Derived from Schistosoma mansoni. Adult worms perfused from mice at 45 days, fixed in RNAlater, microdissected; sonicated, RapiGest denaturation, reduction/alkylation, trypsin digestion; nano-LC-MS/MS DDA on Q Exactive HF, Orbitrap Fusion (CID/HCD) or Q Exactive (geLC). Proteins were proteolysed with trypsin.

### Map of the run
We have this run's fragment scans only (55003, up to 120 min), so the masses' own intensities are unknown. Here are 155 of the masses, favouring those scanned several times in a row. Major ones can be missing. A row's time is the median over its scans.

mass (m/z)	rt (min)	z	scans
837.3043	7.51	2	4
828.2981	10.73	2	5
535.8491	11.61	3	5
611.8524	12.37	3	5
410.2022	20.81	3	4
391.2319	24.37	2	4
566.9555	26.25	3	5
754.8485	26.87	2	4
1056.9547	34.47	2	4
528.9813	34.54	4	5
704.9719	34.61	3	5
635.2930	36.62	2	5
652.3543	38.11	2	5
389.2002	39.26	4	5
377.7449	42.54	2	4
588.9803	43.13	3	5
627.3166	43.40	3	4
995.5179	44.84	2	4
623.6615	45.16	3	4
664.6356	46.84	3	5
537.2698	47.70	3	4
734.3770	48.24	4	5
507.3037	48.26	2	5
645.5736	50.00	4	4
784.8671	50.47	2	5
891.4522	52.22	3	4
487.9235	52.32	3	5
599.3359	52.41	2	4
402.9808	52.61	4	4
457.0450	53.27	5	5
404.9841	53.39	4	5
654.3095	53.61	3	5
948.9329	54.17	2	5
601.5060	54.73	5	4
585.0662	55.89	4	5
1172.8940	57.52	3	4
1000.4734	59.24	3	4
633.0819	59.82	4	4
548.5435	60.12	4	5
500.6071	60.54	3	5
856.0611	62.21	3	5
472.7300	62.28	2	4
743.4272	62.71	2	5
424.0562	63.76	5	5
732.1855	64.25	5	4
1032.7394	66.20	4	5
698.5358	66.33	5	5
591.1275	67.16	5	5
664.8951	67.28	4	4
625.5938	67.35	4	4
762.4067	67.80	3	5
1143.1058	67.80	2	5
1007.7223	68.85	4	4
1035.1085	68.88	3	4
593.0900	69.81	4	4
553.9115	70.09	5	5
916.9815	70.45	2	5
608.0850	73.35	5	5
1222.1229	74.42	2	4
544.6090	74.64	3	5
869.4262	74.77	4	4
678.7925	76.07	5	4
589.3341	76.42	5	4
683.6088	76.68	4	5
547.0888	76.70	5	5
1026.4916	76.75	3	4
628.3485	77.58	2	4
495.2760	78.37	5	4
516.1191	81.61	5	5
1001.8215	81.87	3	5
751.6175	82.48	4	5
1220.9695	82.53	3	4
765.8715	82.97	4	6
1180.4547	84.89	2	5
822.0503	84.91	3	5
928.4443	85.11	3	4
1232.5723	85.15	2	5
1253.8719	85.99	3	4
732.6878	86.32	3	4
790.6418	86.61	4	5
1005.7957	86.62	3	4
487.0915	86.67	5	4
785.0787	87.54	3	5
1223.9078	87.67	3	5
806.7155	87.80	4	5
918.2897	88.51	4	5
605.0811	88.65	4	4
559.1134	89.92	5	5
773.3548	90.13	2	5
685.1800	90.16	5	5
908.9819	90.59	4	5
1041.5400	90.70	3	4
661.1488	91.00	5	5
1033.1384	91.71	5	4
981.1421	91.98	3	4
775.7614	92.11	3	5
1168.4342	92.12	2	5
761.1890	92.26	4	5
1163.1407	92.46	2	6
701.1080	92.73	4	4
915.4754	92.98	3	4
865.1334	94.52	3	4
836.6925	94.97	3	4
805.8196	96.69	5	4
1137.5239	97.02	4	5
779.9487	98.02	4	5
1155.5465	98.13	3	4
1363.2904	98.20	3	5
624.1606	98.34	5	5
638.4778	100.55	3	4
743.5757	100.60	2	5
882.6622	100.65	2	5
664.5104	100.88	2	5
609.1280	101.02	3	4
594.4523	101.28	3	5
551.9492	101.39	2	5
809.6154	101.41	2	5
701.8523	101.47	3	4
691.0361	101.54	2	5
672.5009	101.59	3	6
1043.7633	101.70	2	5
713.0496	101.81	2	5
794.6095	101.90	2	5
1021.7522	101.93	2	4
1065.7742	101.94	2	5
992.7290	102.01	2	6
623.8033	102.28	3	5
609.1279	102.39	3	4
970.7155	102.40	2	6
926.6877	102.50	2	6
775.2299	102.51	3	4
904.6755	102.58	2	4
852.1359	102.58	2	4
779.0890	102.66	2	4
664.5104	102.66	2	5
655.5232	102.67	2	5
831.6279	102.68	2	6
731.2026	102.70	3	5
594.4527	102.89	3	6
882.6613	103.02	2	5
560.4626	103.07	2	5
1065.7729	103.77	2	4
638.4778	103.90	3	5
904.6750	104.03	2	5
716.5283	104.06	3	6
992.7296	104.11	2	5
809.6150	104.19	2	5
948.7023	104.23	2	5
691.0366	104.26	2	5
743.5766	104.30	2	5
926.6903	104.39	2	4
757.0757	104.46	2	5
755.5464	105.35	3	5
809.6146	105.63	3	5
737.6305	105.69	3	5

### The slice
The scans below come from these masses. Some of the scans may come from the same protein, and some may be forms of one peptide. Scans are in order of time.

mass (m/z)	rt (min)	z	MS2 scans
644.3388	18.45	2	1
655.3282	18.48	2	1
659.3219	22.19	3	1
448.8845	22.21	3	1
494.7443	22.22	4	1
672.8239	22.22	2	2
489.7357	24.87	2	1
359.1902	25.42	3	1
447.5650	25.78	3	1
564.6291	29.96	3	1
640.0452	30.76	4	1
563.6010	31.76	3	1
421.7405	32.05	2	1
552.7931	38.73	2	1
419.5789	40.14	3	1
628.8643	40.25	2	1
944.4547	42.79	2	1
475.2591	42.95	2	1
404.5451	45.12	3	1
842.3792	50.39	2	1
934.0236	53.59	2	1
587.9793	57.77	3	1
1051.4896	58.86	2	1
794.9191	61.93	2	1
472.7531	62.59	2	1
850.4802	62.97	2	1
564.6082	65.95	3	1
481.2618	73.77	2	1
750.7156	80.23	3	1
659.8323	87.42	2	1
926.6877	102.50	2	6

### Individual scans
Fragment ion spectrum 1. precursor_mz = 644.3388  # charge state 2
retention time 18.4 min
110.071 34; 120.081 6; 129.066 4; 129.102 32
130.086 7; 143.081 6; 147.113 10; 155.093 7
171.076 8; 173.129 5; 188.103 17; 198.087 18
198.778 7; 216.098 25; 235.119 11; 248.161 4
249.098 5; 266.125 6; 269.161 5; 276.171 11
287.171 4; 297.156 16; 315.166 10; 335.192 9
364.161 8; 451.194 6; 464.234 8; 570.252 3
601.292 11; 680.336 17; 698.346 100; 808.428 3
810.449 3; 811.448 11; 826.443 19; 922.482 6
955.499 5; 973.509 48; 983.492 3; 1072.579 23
Identified fragments:
- 110.071: H immonium
- 120.081: F immonium
- 129.102: y1-H2O
- 130.086: y1-NH3
- 147.113: y1
- 188.103: a2
- 198.087: b2-H2O
- 216.098: b2
- 235.119: int(PH)
- 248.161: y2
- 276.171: int(FK)
- 287.171: a3
- 297.156: b3-H2O
- 315.166: b3
- 335.192: y3
- 364.161: int(PHE)
- 451.194: int(PHES)
- 464.234: y4
- 601.292: y5
- 680.336: y6-H2O
- 698.346: y6
- 808.428: y7-H2O
- 826.443: y7
- 955.499: y8-H2O
- 973.509: y8
- 1072.579: y9
Possible sequences:
1. NTVFKPHESTK (0.99)

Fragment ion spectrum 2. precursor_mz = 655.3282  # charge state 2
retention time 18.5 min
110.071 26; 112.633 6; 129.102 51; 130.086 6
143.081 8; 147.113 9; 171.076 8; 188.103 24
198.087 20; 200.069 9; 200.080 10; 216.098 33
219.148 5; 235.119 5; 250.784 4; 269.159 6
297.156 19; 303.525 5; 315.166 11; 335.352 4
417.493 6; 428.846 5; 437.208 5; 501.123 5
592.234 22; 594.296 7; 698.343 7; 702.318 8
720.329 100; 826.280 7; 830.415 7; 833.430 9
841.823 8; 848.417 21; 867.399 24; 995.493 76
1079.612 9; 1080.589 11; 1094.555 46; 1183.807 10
Against scan 1, the neutral mass is about 21.98 Da heavier. Recurring here: that scan's b2, b3 and y1. Moved by the same mass: that scan's y6 to 720.329, y7 to 848.417, y8 to 995.493, y9 to 1094.555.
Identified fragments:
- 110.071: H immonium
- 129.102: y1-H2O
- 130.086: y1-NH3
- 147.113: y1
- 188.103: a2
- 198.087: b2-H2O
- 216.098: b2
- 235.119: int(PH)
- 297.156: b3-H2O
- 315.166: b3
- 702.318: y6-H2O
- 720.329: y6
- 830.415: y7-H2O
- 848.417: y7
- 995.493: y8
- 1094.555: y9
Possible sequences:
1. NTVFKPHESTK with a sodium ion in place of a proton (+21.982 Da); the site is not settled (0.90)

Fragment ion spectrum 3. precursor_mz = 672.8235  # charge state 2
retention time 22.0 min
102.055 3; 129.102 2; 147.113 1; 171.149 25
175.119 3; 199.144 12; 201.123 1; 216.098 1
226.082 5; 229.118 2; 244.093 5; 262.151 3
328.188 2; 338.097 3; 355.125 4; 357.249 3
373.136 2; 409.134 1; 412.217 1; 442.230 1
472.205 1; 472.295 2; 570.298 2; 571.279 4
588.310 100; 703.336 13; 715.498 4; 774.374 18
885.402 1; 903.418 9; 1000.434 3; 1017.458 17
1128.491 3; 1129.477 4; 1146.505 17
Identified fragments:
- 102.055: E immonium
- 171.149: a2
- 175.119: y1
- 199.144: b2
- 201.123: int(VE-CO)
- 216.098: int(QS)
- 226.082: int(EN-H2O)
- 229.118: int(VE)
- 244.093: int(EN)
- 262.151: y2
- 328.188: b3
- 355.125: int(ENE-H2O)
- 373.136: int(ENE)
- 442.230: b4
- 472.205: int(VENE)
- 570.298: y5-H2O
- 588.310: y5
- 703.336: y6
- 774.374: y7
- 885.402: y8-H2O
- 903.418: y8
- 1000.434: y9-NH3
- 1017.458: y9
- 1128.491: y10-H2O
- 1129.477: y10-NH3
- 1146.505: y10
Possible sequences:
1. VVENEADPTQSR (0.99)

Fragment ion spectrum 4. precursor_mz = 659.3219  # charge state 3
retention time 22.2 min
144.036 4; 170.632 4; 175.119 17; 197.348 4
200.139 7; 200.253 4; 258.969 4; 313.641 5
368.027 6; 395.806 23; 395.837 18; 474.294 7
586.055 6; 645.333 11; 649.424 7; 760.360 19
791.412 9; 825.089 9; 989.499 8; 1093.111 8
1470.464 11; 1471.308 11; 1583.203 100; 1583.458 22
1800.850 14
Identified fragments:
- 175.119: y1
- 200.139: b2
- 645.333: y5
- 760.360: y6
- 989.499: y8
Possible sequences:
1. AKTEPTEETTKDLQNDR (0.90)

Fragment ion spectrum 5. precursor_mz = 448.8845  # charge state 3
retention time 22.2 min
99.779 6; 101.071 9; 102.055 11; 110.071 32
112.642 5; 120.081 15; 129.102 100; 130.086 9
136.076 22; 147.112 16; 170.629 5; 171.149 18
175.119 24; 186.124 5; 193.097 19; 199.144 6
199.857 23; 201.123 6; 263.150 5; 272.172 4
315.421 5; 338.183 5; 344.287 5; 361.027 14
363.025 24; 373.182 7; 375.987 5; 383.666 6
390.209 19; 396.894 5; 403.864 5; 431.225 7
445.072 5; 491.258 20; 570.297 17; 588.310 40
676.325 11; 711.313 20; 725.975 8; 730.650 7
Same neutral mass as scan 3, at another charge and at about the same time. The peaks in common include that scan's b2, y1 and y5.
Identified fragments:
- 101.071: Q immonium
- 102.055: E immonium
- 171.149: a2
- 175.119: y1
- 199.144: b2
- 373.182: y3-NH3
- 390.209: y3
- 491.258: y4
- 570.297: y5-H2O
- 588.310: y5
Possible sequences:
1. VVENEADPTQSR (0.90)

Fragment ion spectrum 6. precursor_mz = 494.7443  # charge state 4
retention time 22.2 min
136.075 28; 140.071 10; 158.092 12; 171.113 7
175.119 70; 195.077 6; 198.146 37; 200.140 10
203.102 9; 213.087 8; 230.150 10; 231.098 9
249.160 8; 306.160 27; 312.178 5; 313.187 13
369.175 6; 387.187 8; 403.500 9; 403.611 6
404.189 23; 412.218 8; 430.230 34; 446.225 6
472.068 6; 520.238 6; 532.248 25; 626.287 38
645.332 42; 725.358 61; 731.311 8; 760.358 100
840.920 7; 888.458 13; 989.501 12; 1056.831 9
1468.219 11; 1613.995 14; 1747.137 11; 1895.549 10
The same neutral mass as scan 4, at another charge and at about the same time. Recurring here: scan 4's b2, y1, y5, y6 and y8.
Identified fragments:
- 158.092: y1-NH3
- 175.119: y1
- 200.140: b2
- 203.102: int(TT)
- 213.087: int(TE-H2O)
- 230.150: int(KT)
- 231.098: int(TE)
- 404.189: y3
- 412.218: b4-H2O
- 430.230: b4
- 446.225: int(TTKD)
- 532.248: y4
- 645.332: y5
- 760.358: y6
- 888.458: y7
- 989.501: y8
Possible sequences:
1. AKTEPTEETTKDLQNDR (0.99)

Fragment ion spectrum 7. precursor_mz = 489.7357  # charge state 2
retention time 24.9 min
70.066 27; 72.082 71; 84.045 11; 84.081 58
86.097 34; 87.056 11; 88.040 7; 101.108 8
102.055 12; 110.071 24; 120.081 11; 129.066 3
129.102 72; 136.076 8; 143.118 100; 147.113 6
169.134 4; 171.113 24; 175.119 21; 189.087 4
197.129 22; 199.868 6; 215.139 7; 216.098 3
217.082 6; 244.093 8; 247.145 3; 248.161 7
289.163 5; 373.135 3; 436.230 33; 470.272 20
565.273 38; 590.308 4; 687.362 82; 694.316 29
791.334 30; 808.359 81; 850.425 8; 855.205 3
Identified fragments:
- 72.082: V immonium
- 84.045: E-H2O immonium
- 87.056: N immonium
- 102.055: E immonium
- 120.081: F immonium
- 143.118: a2
- 171.113: b2
- 175.119: y1
- 216.098: int(NE-CO)
- 244.093: int(NE)
- 289.163: y2
- 373.135: int(NEE)
- 436.230: y3
- 565.273: y4
- 694.316: y5
- 791.334: y6-NH3
- 808.359: y6
Possible sequences:
1. AVNEEFNR (0.99)

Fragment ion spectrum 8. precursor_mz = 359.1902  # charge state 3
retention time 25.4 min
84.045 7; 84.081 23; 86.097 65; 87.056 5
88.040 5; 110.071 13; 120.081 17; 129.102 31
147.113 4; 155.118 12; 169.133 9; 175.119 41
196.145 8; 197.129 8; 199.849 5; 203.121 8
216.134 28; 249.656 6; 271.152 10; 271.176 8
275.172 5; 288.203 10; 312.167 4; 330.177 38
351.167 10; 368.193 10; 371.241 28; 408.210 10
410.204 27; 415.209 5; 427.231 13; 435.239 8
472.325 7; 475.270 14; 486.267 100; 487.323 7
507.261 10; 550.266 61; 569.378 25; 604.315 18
Identified fragments:
- 84.081: K-NH3 immonium
- 86.097: L/I immonium
- 87.056: N immonium
- 88.040: D immonium
- 169.133: int(PV-CO)
- 175.119: y1
- 197.129: int(PV)
- 216.134: b2
- 271.176: y2-NH3
- 288.203: y2
- 312.167: b3-H2O
- 330.177: b3
- 371.241: y3-CH4SO
- 410.204: b4-NH3
- 427.231: b4
- 435.239: y3
- 486.267: y4-CH4SO
- 550.266: y4
Possible sequences:
1. SKNPVDM(+15.99)LR (0.99)

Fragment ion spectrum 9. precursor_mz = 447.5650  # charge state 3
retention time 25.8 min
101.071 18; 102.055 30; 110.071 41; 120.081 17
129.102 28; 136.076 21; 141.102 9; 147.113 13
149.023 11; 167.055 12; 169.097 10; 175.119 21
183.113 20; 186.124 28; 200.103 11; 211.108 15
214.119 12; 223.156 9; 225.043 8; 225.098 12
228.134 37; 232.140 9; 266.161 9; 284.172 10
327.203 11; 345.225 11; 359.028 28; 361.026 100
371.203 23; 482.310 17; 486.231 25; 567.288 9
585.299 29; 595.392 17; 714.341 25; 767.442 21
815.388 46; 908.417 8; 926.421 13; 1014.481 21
Identified fragments:
- 101.071: Q immonium
- 102.055: E immonium
- 110.071: H immonium
- 129.102: y1-H2O
- 147.113: y1
- 211.108: b2-NH3
- 228.134: b2
- 266.161: y2-H2O
- 284.172: y2
- 327.203: b3
- 371.203: y3
- 486.231: y4
- 567.288: y5-H2O
- 585.299: y5
- 714.341: y6
- 815.388: y7
- 926.421: y8-NH3
- 1014.481: y9
Possible sequences:
1. LNVAQTEVDSHK (0.99)

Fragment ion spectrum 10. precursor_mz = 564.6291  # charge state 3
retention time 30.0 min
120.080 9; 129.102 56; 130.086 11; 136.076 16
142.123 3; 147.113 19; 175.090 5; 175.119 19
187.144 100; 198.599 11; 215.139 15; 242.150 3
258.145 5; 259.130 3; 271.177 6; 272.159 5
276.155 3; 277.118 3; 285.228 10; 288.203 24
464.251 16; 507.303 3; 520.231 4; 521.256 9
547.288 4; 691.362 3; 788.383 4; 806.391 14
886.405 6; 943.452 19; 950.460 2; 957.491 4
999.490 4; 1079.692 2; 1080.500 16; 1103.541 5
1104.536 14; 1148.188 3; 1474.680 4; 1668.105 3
Identified fragments:
- 129.102: y1-H2O
- 130.086: y1-NH3
- 147.113: y1
- 187.144: a2
- 215.139: b2
- 242.150: int(LQ)
- 258.145: y2-H2O
- 259.130: y2-NH3
- 272.159: b3
- 276.155: y2
- 521.256: y5
- 691.362: y7
- 788.383: y8-H2O
- 806.391: y8
- 943.452: y9
- 1080.500: y10
Possible sequences:
1. TLGVLQHHDAVSGTEK (0.99)

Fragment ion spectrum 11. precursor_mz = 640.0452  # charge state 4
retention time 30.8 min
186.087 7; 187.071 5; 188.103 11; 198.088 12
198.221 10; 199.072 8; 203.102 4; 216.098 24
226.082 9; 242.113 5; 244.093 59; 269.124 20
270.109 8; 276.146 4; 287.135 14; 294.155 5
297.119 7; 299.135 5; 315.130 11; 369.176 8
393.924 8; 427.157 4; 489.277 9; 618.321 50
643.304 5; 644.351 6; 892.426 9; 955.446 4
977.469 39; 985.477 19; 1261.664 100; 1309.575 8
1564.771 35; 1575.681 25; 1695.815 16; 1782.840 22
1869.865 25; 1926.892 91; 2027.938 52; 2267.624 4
Identified fragments:
- 186.087: int(AN)
- 187.071: int(DA)
- 203.102: int(TT)
- 216.098: a3
- 226.082: b3-H2O
- 244.093: b3
- 287.135: a4
- 297.119: b4-H2O
- 315.130: b4
- 489.277: y4
- 618.321: y5
- 955.446: y17-NH3++
- 977.469: y8
- 1261.664: y10
- 1564.771: y13
- 1695.815: y14
- 1782.840: y15
- 1869.865: y16
- 1926.892: y17
- 2027.938: y18
Possible sequences:
1. GDAANTTGSSMSTDKRPFDENTVR (0.99)

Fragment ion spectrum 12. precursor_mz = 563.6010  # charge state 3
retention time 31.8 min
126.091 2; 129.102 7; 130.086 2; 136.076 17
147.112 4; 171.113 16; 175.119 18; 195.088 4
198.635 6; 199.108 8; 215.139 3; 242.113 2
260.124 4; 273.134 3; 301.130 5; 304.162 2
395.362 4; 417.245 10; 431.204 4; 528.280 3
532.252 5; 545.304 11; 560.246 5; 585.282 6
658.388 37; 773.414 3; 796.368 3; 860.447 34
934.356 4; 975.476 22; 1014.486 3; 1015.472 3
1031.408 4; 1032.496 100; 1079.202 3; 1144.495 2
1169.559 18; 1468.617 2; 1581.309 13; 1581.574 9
Identified fragments: none
Possible sequences: none found

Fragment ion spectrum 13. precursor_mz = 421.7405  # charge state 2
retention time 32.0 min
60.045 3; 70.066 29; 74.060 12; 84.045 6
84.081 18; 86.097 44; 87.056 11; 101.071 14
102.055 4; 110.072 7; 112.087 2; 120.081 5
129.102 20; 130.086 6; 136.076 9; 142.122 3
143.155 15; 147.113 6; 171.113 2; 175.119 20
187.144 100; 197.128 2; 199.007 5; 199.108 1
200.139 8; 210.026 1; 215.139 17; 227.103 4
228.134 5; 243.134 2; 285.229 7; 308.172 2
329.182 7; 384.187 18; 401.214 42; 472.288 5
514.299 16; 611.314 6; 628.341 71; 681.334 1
Identified fragments:
- 70.066: P immonium
- 74.060: a1
- 84.045: E-H2O immonium
- 86.097: L/I immonium
- 87.056: N immonium
- 102.055: E immonium
- 112.087: R-NH3 immonium
- 175.119: y1
- 187.144: a2
- 197.128: b2-H2O
- 199.108: int(PE-CO)
- 200.139: int(LN-CO)
- 215.139: b2
- 227.103: int(PE)
- 228.134: int(LN)
- 329.182: b3
- 384.187: y3-NH3
- 401.214: y3
- 514.299: y4
- 611.314: y5-NH3
- 628.341: y5
Possible sequences:
1. TLNIPER (0.98)

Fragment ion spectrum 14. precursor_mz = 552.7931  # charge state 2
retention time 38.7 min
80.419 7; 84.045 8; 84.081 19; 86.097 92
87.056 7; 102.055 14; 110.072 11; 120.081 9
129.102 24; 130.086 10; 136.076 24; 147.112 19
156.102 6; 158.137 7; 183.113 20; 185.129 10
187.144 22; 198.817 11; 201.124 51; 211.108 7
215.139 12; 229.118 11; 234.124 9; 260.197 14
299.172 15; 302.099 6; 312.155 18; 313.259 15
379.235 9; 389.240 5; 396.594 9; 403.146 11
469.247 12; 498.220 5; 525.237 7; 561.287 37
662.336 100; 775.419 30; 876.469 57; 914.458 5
Identified fragments:
- 84.045: E-H2O immonium
- 84.081: K-NH3 immonium
- 86.097: L/I immonium
- 102.055: a1
- 129.102: y1-H2O
- 130.086: y1-NH3
- 147.112: y1
- 187.144: int(TL-CO)
- 201.124: a2
- 211.108: b2-H2O
- 215.139: int(TL)
- 229.118: b2
- 260.197: y2
- 302.099: int(GDE)
- 312.155: b3-H2O
- 389.240: y3
- 403.146: int(TGDE)
- 561.287: y5
- 662.336: y6
- 775.419: y7
- 876.469: y8
Possible sequences:
1. EVTLTGDELK (0.99)

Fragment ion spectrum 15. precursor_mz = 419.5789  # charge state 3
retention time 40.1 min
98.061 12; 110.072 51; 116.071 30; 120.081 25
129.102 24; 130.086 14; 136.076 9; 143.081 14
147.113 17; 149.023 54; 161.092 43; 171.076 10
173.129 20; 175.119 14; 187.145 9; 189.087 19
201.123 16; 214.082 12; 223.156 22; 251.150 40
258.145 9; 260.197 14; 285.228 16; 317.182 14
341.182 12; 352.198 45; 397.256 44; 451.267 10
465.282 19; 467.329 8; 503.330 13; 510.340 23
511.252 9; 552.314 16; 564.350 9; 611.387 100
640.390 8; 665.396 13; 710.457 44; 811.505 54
Identified fragments:
- 110.072: H immonium
- 129.102: y1-H2O
- 130.086: y1-NH3
- 147.113: y1
- 161.092: a2
- 171.076: b2-H2O
- 173.129: int(TV-CO)
- 189.087: b2
- 201.123: int(TV)
- 223.156: int(LH-CO)
- 251.150: int(LH)
- 258.145: int(SGL)
- 260.197: y2
- 352.198: int(TLH)
- 397.256: y3
- 451.267: int(VTLH)
- 465.282: int(TLHI)
- 510.340: y4
- 611.387: y5
- 710.457: y6
- 811.505: y7
Possible sequences:
1. TSSGLTVTLHIK (0.99)

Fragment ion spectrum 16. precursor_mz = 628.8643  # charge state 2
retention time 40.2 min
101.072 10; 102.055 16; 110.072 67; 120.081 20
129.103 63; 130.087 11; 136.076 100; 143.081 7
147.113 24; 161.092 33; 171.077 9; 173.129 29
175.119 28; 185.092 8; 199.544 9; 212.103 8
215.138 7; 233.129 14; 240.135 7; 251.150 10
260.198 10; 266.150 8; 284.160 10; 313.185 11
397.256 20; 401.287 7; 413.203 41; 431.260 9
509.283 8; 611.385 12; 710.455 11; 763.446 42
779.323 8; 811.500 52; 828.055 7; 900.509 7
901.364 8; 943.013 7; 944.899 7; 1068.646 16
The same neutral mass as scan 15, at another charge and at about the same time. Shared peaks include scan 15's y1, y2, y3, y5, y6 and y7.
Identified fragments:
- 110.072: H immonium
- 129.103: y1-H2O
- 130.087: y1-NH3
- 147.113: y1
- 161.092: a2
- 171.077: b2-H2O
- 260.198: y2
- 397.256: y3
- 611.385: y5
- 710.455: y6
- 811.500: y7
- 1068.646: y10
Possible sequences:
1. TSSGLTVTLHIK (0.99)

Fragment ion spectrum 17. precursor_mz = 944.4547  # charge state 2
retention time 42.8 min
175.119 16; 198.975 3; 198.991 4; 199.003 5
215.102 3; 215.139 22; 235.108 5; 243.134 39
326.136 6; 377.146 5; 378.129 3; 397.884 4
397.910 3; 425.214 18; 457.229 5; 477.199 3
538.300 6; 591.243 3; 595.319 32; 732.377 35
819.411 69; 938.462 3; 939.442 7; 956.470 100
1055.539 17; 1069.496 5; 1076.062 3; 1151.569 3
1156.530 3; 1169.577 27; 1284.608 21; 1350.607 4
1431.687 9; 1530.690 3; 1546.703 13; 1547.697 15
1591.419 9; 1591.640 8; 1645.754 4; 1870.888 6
Identified fragments:
- 175.119: y1
- 215.102: int(VD)
- 215.139: a2
- 243.134: b2
- 377.146: int(FDN)
- 378.129: int(DFD)
- 425.214: y3
- 457.229: b4
- 477.199: int(VDFD)
- 538.300: y4
- 595.319: y5
- 732.377: y6
- 819.411: y7
- 938.462: y8-H2O
- 939.442: y8-NH3
- 956.470: y8
- 1055.539: y9
- 1069.496: b9
- 1151.569: y10-H2O
- 1156.530: b10
- 1169.577: y10
- 1284.608: y11
- 1350.607: b12
- 1431.687: y12
- 1546.703: y13
- 1547.697: y13 13C
Possible sequences:
1. LEVDFDNVHSHGISYR (0.99)

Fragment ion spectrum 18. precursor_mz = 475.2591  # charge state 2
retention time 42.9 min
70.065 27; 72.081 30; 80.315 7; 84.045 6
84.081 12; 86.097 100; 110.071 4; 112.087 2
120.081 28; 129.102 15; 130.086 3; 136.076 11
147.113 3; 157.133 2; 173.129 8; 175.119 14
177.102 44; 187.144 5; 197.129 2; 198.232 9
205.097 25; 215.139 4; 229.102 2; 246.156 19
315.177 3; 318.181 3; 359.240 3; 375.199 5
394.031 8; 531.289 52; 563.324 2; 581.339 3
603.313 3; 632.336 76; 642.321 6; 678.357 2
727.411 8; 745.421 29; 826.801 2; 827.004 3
Identified fragments:
- 72.081: V immonium
- 84.045: E-H2O immonium
- 86.097: L/I immonium
- 112.087: R-NH3 immonium
- 120.081: F immonium
- 175.119: y1
- 177.102: a2
- 187.144: int(LT-CO)
- 197.129: int(LT-H2O)
- 205.097: b2
- 215.139: int(LT)
- 246.156: y2
- 318.181: b3
- 375.199: y3
- 531.289: y5
- 632.336: y6
- 727.411: y7-H2O
- 745.421: y7
Possible sequences:
1. GFLTGVEAR (0.99)

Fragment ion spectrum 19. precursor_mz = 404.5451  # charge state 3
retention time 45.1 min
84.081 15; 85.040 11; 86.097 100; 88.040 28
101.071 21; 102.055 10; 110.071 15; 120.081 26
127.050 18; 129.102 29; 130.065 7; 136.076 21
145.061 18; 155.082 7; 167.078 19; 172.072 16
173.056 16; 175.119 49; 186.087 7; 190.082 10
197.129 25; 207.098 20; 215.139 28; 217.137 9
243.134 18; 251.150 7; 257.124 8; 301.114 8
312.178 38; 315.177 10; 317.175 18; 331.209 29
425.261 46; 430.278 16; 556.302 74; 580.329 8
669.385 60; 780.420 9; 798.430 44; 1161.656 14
Identified fragments:
- 86.097: L/I immonium
- 88.040: a1
- 101.071: Q immonium
- 102.055: E immonium
- 110.071: H immonium
- 145.061: a2
- 173.056: b2
- 175.119: y1
- 186.087: int(GQ)
- 215.139: int(IE-CO)
- 243.134: int(IE)
- 251.150: int(LH)
- 301.114: b3
- 312.178: y2
- 425.261: y3
- 556.302: y4
- 669.385: y5
- 780.420: y6-H2O
- 798.430: y6
Possible sequences:
1. DGQIELMLHR (0.90)
2. DGQLELMLHR (0.05)
I/L variants: identical fragment masses.

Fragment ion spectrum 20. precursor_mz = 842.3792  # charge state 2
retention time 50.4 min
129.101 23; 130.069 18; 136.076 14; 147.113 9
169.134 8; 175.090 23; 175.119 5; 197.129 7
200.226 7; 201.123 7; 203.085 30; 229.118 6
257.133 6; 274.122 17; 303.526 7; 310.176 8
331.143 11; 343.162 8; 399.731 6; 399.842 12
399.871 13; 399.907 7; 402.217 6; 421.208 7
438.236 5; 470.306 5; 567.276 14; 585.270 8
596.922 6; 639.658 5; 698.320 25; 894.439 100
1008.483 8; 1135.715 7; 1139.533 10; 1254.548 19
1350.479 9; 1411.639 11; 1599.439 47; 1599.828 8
Identified fragments:
- 129.101: y1-H2O
- 136.076: Y immonium
- 147.113: y1
- 169.134: int(PV-CO)
- 175.090: a2
- 197.129: int(PV)
- 203.085: b2
- 274.122: b3
- 310.176: y2
- 331.143: b4
- 343.162: int(AGVD)
- 421.208: y3-NH3
- 438.236: y3
- 567.276: y4
- 585.270: int(PVMEQ)
- 698.320: y5
- 894.439: y7
- 1008.483: y8
- 1139.533: y9
- 1254.548: y10
Possible sequences:
1. MAAGVDMNPVMEQYK (0.99)

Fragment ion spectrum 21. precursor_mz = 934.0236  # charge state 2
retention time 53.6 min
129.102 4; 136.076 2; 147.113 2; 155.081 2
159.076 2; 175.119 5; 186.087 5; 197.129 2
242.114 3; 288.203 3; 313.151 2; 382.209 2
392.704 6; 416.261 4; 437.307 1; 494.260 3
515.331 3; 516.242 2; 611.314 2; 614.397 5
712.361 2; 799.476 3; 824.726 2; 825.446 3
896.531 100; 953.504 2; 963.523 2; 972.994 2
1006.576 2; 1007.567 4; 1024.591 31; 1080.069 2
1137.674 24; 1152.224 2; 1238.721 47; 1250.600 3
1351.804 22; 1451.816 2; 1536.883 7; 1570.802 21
Identified fragments:
- 155.081: b2-H2O
- 159.076: int(SA)
- 175.119: y1
- 186.087: int(GQ)
- 242.114: b3-H2O
- 288.203: y2
- 313.151: b4-H2O
- 382.209: int(PGQV)
- 416.261: y3
- 515.331: y4
- 516.242: b6
- 611.314: b7-H2O
- 614.397: y5
- 712.361: b8-H2O
- 799.476: y7
- 825.446: b9-H2O
- 896.531: y8
- 953.504: b10-H2O
- 1007.567: y9-NH3
- 1024.591: y9
- 1137.674: y10
- 1238.721: y11
- 1351.804: y12
- 1536.883: y14
Possible sequences:
1. ATSAGQLTLQPGQVVQLR (0.99)

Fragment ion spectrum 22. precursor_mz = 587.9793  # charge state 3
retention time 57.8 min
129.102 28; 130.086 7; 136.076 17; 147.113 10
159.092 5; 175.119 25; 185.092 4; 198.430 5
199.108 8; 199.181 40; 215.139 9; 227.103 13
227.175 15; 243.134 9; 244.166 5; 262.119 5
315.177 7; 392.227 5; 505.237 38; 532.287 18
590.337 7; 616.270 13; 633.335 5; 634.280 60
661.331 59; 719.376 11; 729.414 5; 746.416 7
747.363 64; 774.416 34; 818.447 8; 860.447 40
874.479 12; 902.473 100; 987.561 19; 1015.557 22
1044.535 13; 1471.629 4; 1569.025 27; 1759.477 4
Identified fragments:
- 175.119: y1
- 199.181: int(II-CO)
- 215.139: int(EL-CO)
- 227.175: int(II)
- 243.134: int(EL)
- 505.237: y4
- 532.287: b4
- 616.270: y5-H2O
- 633.335: a5
- 634.280: y5
- 661.331: b5
- 746.416: a6
- 747.363: y6
- 774.416: b6
- 860.447: y7
- 874.479: a7
- 902.473: b7
- 987.561: a8
- 1015.557: b8
Possible sequences:
1. IRFDELQIIESQDR (0.90)

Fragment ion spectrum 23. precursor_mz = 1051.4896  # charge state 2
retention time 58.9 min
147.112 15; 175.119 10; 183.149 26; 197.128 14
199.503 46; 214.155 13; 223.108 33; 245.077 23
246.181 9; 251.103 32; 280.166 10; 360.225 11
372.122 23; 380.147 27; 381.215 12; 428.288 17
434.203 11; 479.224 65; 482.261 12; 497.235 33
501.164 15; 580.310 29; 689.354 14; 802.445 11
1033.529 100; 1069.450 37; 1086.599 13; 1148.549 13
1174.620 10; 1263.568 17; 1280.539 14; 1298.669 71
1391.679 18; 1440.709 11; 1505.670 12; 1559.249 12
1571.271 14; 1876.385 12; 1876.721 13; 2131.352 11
Identified fragments:
- 147.112: y1
- 246.181: y2
- 360.225: y3
- 372.122: b3
- 434.203: int(GYNV)
- 501.164: b4
- 580.310: y5
- 1033.529: y9
- 1069.450: b9
- 1148.549: y10
- 1280.539: b11
- 1391.679: y12
Possible sequences:
1. C(+39.99)LDEPIKDDPNLEGYNVK (0.70)

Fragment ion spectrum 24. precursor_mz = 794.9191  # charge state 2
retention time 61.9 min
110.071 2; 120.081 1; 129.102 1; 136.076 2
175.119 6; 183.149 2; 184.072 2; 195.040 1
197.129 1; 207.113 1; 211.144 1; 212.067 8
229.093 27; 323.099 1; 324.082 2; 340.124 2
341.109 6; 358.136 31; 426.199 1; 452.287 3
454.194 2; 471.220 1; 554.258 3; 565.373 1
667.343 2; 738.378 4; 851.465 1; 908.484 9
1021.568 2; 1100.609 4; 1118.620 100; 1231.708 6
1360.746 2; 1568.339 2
Identified fragments:
- 136.076: Y immonium
- 175.119: y1
- 183.149: int(IP-CO)
- 211.144: int(IP)
- 212.067: b2-NH3
- 229.093: b2
- 340.124: b3-H2O
- 341.109: b3-NH3
- 358.136: b3
- 452.287: int(PIGLA)
- 454.194: b4-NH3
- 471.220: b4
- 554.258: y4
- 565.373: int(PIGLAI)
- 667.343: y5
- 738.378: b7
- 851.465: b8
- 908.484: y8
- 1021.568: y9
- 1100.609: y10-H2O
- 1118.620: y10
- 1231.708: y11
- 1360.746: y12
Possible sequences:
1. NNEIPIGLAIYTDR (0.99)

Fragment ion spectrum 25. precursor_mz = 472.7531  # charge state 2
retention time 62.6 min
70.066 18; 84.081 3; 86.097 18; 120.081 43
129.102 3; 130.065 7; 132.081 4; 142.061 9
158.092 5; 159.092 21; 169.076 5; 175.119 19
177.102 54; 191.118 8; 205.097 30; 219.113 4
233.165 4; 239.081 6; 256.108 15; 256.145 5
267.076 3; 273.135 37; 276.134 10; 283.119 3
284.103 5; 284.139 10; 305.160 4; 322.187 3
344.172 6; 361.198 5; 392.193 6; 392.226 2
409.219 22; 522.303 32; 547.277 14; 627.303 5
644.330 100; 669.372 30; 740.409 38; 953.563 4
Identified fragments:
- 86.097: L/I immonium
- 120.081: F immonium
- 158.092: y1-NH3
- 175.119: y1
- 177.102: a2
- 191.118: int(FA-CO)
- 205.097: b2
- 219.113: int(FA)
- 276.134: b3
- 305.160: y2-NH3
- 322.187: y2
- 392.193: y3-NH3
- 409.219: y3
- 522.303: y4
- 669.372: y5
- 740.409: y6
Possible sequences:
1. GFAFISFR (0.99)

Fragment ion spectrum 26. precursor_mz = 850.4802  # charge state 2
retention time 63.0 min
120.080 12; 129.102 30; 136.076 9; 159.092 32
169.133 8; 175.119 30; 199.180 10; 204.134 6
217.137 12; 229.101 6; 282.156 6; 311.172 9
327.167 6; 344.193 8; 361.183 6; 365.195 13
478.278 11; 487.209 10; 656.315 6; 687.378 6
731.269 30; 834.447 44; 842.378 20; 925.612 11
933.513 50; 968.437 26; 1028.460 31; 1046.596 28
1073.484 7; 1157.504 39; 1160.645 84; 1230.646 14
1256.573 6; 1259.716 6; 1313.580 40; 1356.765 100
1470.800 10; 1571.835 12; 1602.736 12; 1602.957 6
Identified fragments:
- 120.080: F immonium
- 175.119: y1
- 311.172: int(NPV)
- 327.167: b3-NH3
- 344.193: b3
- 361.183: y3
- 687.378: y6
- 834.447: y7
- 933.513: y8
- 1046.596: y9
- 1160.645: y10
- 1259.716: y11
- 1356.765: y12
- 1470.800: y13
Possible sequences:
1. KTNPVNLVFNVIGER (0.99)
Probably mixed in: NSWGVEWGENGYFR/2 at m/z 850.88, with y5 656.315, y7 842.378, y8 1028.460, y9 1157.504, y10 1256.573

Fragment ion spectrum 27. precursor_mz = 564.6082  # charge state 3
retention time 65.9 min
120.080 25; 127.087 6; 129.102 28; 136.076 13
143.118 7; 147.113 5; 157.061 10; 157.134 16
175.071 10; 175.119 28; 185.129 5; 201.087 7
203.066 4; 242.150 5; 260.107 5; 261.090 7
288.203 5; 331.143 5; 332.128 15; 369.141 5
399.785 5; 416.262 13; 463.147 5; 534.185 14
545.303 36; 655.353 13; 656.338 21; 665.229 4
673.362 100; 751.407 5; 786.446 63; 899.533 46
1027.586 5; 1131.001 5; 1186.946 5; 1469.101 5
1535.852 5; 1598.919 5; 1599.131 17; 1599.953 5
Identified fragments:
- 175.071: a2
- 175.119: y1
- 201.087: int(EA)
- 203.066: b2
- 242.150: int(QL)
- 260.107: int(MQ)
- 261.090: int(ME)
- 288.203: y2
- 331.143: int(AMQ)
- 332.128: int(MEA)
- 416.262: y3
- 463.147: b4
- 534.185: b5
- 545.303: y4
- 655.353: y5-H2O
- 656.338: y5-NH3
- 665.229: b6
- 673.362: y5
- 786.446: y6
- 899.533: y7
- 1027.586: y8
Possible sequences:
1. SDMEAMQLLQEQLR (0.99)

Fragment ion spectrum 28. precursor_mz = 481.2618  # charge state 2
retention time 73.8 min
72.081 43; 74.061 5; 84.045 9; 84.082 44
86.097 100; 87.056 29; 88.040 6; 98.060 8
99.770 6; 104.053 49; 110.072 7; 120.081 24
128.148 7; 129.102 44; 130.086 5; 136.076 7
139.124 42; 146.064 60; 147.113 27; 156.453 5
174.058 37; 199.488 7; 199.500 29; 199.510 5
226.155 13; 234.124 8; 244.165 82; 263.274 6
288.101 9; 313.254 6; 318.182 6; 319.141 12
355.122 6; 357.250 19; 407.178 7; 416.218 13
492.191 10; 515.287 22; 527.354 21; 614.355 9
Identified fragments:
- 84.082: K-NH3 immonium
- 86.097: L/I immonium
- 87.056: N immonium
- 104.053: M immonium
- 120.081: F immonium
- 129.102: y1-H2O
- 130.086: y1-NH3
- 146.064: a1
- 147.113: y1
- 174.058: b1
- 226.155: y2-H2O
- 244.165: y2
- 288.101: b2
- 318.182: int(FGL)
- 319.141: int(NFG)
- 357.250: y3
- 407.178: a3
- 492.191: b4
- 527.354: y5
Possible sequences:
1. (+42.01)-MNFGLLPK (0.99)

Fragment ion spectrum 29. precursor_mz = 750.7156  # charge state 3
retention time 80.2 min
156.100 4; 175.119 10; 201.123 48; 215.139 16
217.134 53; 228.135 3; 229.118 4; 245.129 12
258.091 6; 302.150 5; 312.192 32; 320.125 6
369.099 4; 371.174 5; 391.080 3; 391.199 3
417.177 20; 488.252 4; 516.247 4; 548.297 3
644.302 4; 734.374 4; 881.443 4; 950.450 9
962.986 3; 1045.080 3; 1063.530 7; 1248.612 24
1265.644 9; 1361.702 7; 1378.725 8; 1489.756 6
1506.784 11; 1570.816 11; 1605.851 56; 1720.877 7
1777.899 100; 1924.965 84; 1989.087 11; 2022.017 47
Identified fragments:
- 175.119: y1
- 201.123: a2
- 217.134: int(PF-CO)
- 228.135: int(VQ)
- 229.118: b2
- 245.129: int(PF)
- 302.150: int(PFG)
- 320.125: int(FGD)
- 417.177: int(PFGD)
- 516.247: int(LSEW)
- 548.297: y4-NH3
- 644.302: int(PFGDVQ)
- 734.374: y5-NH3
- 950.450: y7-NH3
- 962.986: y16++
- 1063.530: y8-NH3
- 1248.612: y10-NH3
- 1265.644: y10
- 1361.702: y11-NH3
- 1378.725: y11
- 1489.756: y12-NH3
- 1506.784: y12
- 1605.851: y13
- 1720.877: y14
- 1777.899: y15
- 1924.965: y16
- 2022.017: y17
Possible sequences:
1. DIPFGDVQLGQLSEWFSRR (0.99)

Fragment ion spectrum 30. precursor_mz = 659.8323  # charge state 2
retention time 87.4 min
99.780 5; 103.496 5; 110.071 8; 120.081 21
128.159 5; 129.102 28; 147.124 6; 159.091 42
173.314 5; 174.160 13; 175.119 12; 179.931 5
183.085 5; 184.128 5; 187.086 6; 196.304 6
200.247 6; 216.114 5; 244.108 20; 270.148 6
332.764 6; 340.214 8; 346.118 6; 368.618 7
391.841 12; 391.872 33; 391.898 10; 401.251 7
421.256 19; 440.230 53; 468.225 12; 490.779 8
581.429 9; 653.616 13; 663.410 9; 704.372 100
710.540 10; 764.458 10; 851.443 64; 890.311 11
Identified fragments:
- 120.081: F immonium
- 159.091: W immonium
- 175.119: y1
- 216.114: int(GW-CO)
- 244.108: int(GW)
- 421.256: y3
- 440.230: a4
- 468.225: b4
- 704.372: y6
- 851.443: y7
Possible sequences:
1. (-17.03)-QIGWFPADFVR (0.90)

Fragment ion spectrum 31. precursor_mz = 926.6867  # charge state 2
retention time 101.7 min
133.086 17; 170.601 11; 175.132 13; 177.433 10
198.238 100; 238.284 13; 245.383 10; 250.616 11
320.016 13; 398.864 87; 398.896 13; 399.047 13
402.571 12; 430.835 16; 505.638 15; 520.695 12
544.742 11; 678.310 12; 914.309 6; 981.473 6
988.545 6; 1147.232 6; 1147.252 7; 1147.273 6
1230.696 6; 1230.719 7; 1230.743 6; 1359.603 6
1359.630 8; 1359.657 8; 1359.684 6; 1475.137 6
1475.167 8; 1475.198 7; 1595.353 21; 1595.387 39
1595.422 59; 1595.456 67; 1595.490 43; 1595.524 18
Identified fragments: none
Possible sequences: not identified

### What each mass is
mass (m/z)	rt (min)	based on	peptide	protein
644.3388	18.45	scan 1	NTVFKPHESTK	Ig domain-containing protein (C4Q5U5)
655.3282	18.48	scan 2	NTVFKPHESTK with a sodium ion in place of a proton (+21.982 Da) (unlocalised)	Ig domain-containing protein (C4Q5U5)
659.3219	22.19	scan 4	AKTEPTEETTKDLQNDR	Eukaryotic translation initiation factor 3 subunit G (A0A5K4F5N0)
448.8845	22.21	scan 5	VVENEADPTQSR	Ig domain-containing protein (C4Q5U5)
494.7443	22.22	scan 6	AKTEPTEETTKDLQNDR	Eukaryotic translation initiation factor 3 subunit G (A0A5K4F5N0)
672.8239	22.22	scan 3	VVENEADPTQSR	Ig domain-containing protein (C4Q5U5)
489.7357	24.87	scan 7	AVNEEFNR	Alpha-mannosidase (A0A3Q0KLW3)
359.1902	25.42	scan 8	SKNPVDM(+15.99)LR	ATP synthase f chain, mitochondrial-related (G4LVE7)
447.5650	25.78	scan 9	LNVAQTEVDSHK	Dynamin-associated protein, putative (A0A3Q0KML6)
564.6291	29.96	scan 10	TLGVLQHHDAVSGTEK	Alpha-mannosidase (A0A3Q0KLW3)
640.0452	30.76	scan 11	GDAANTTGSSMSTDKRPFDENTVR	Eukaryotic translation initiation factor 3 subunit G (A0A5K4F5N0)
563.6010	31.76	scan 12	not assigned	-
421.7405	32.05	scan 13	TLNIPER	Alpha-mannosidase (A0A3Q0KLW3)
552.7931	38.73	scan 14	EVTLTGDELK	Alpha-mannosidase (A0A3Q0KLW3)
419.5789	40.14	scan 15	TSSGLTVTLHIK	Ig domain-containing protein (C4Q5U5)
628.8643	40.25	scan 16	TSSGLTVTLHIK	Ig domain-containing protein (C4Q5U5)
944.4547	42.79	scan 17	LEVDFDNVHSHGISYR	Ig domain-containing protein (C4Q5U5)
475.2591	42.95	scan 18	GFLTGVEAR	Dynamin-associated protein, putative (A0A3Q0KML6)
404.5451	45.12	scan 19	DGQIELMLHR	Alpha-mannosidase (A0A3Q0KLW3)
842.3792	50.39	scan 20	MAAGVDMNPVMEQYK	Dynamin-associated protein, putative (A0A3Q0KML6)
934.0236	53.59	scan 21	ATSAGQLTLQPGQVVQLR	Dynamin-associated protein, putative (A0A3Q0KML6)
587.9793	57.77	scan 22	IRFDELQIIESQDR	Alpha-mannosidase (A0A3Q0KLW3)
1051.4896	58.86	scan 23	C(+39.99)LDEPIKDDPNLEGYNVK (uncertain)	Alpha-mannosidase (A0A3Q0KLW3), if the peptide is right
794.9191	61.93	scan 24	NNEIPIGLAIYTDR	Alpha-mannosidase (A0A3Q0KLW3)
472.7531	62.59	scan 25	GFAFISFR	Eukaryotic translation initiation factor 3 subunit G (A0A5K4F5N0)
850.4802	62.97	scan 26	KTNPVNLVFNVIGER	Ig domain-containing protein (C4Q5U5)
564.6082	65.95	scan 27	SDMEAMQLLQEQLR	Eukaryotic translation initiation factor 3 subunit G (A0A5K4F5N0)
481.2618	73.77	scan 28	(+42.01)-MNFGLLPK	ATP synthase f chain, mitochondrial-related (G4LVE7)
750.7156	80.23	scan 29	DIPFGDVQLGQLSEWFSRR	ATP synthase f chain, mitochondrial-related (G4LVE7)
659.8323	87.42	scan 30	(-17.03)-QIGWFPADFVR	Dynamin-associated protein, putative (A0A3Q0KML6)
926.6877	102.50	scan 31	probably an ethoxylated polymer, in a series 44.026 Da apart in neutral mass	-

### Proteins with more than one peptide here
- Scans 1, 2, 3, 5, 15, 16, 17 and 26: 5 peptides of Ig domain-containing protein (C4Q5U5). These scans cover residues 27-42, 48-62, 96-107, 176-187 and 193-203 of its 291 residues.
- Scans 4, 6, 11, 25 and 27: 4 peptides of Eukaryotic translation initiation factor 3 subunit G (A0A5K4F5N0). These scans cover residues 139-169, 180-203 and 242-249 of its 281 residues.
- Scans 7, 10, 13, 14, 19, 22 and 24: 7 peptides of Alpha-mannosidase (A0A3Q0KLW3). These scans cover residues 362-369, 447-462, 613-619, 899-912, 921-930, 962-975 and 1076-1085 of its 1159 residues. Scan 23 may belong here too.
- Scans 8, 28 and 29: 3 peptides of ATP synthase f chain, mitochondrial-related (G4LVE7). These scans cover residues 2-9 and 29-56 of its 108 residues.
- Scans 9, 18, 20, 21 and 30: 5 peptides of Dynamin-associated protein, putative (A0A3Q0KML6). These scans cover residues 165-173, 409-420, 465-479, 952-969 and 989-999 of its 1697 residues.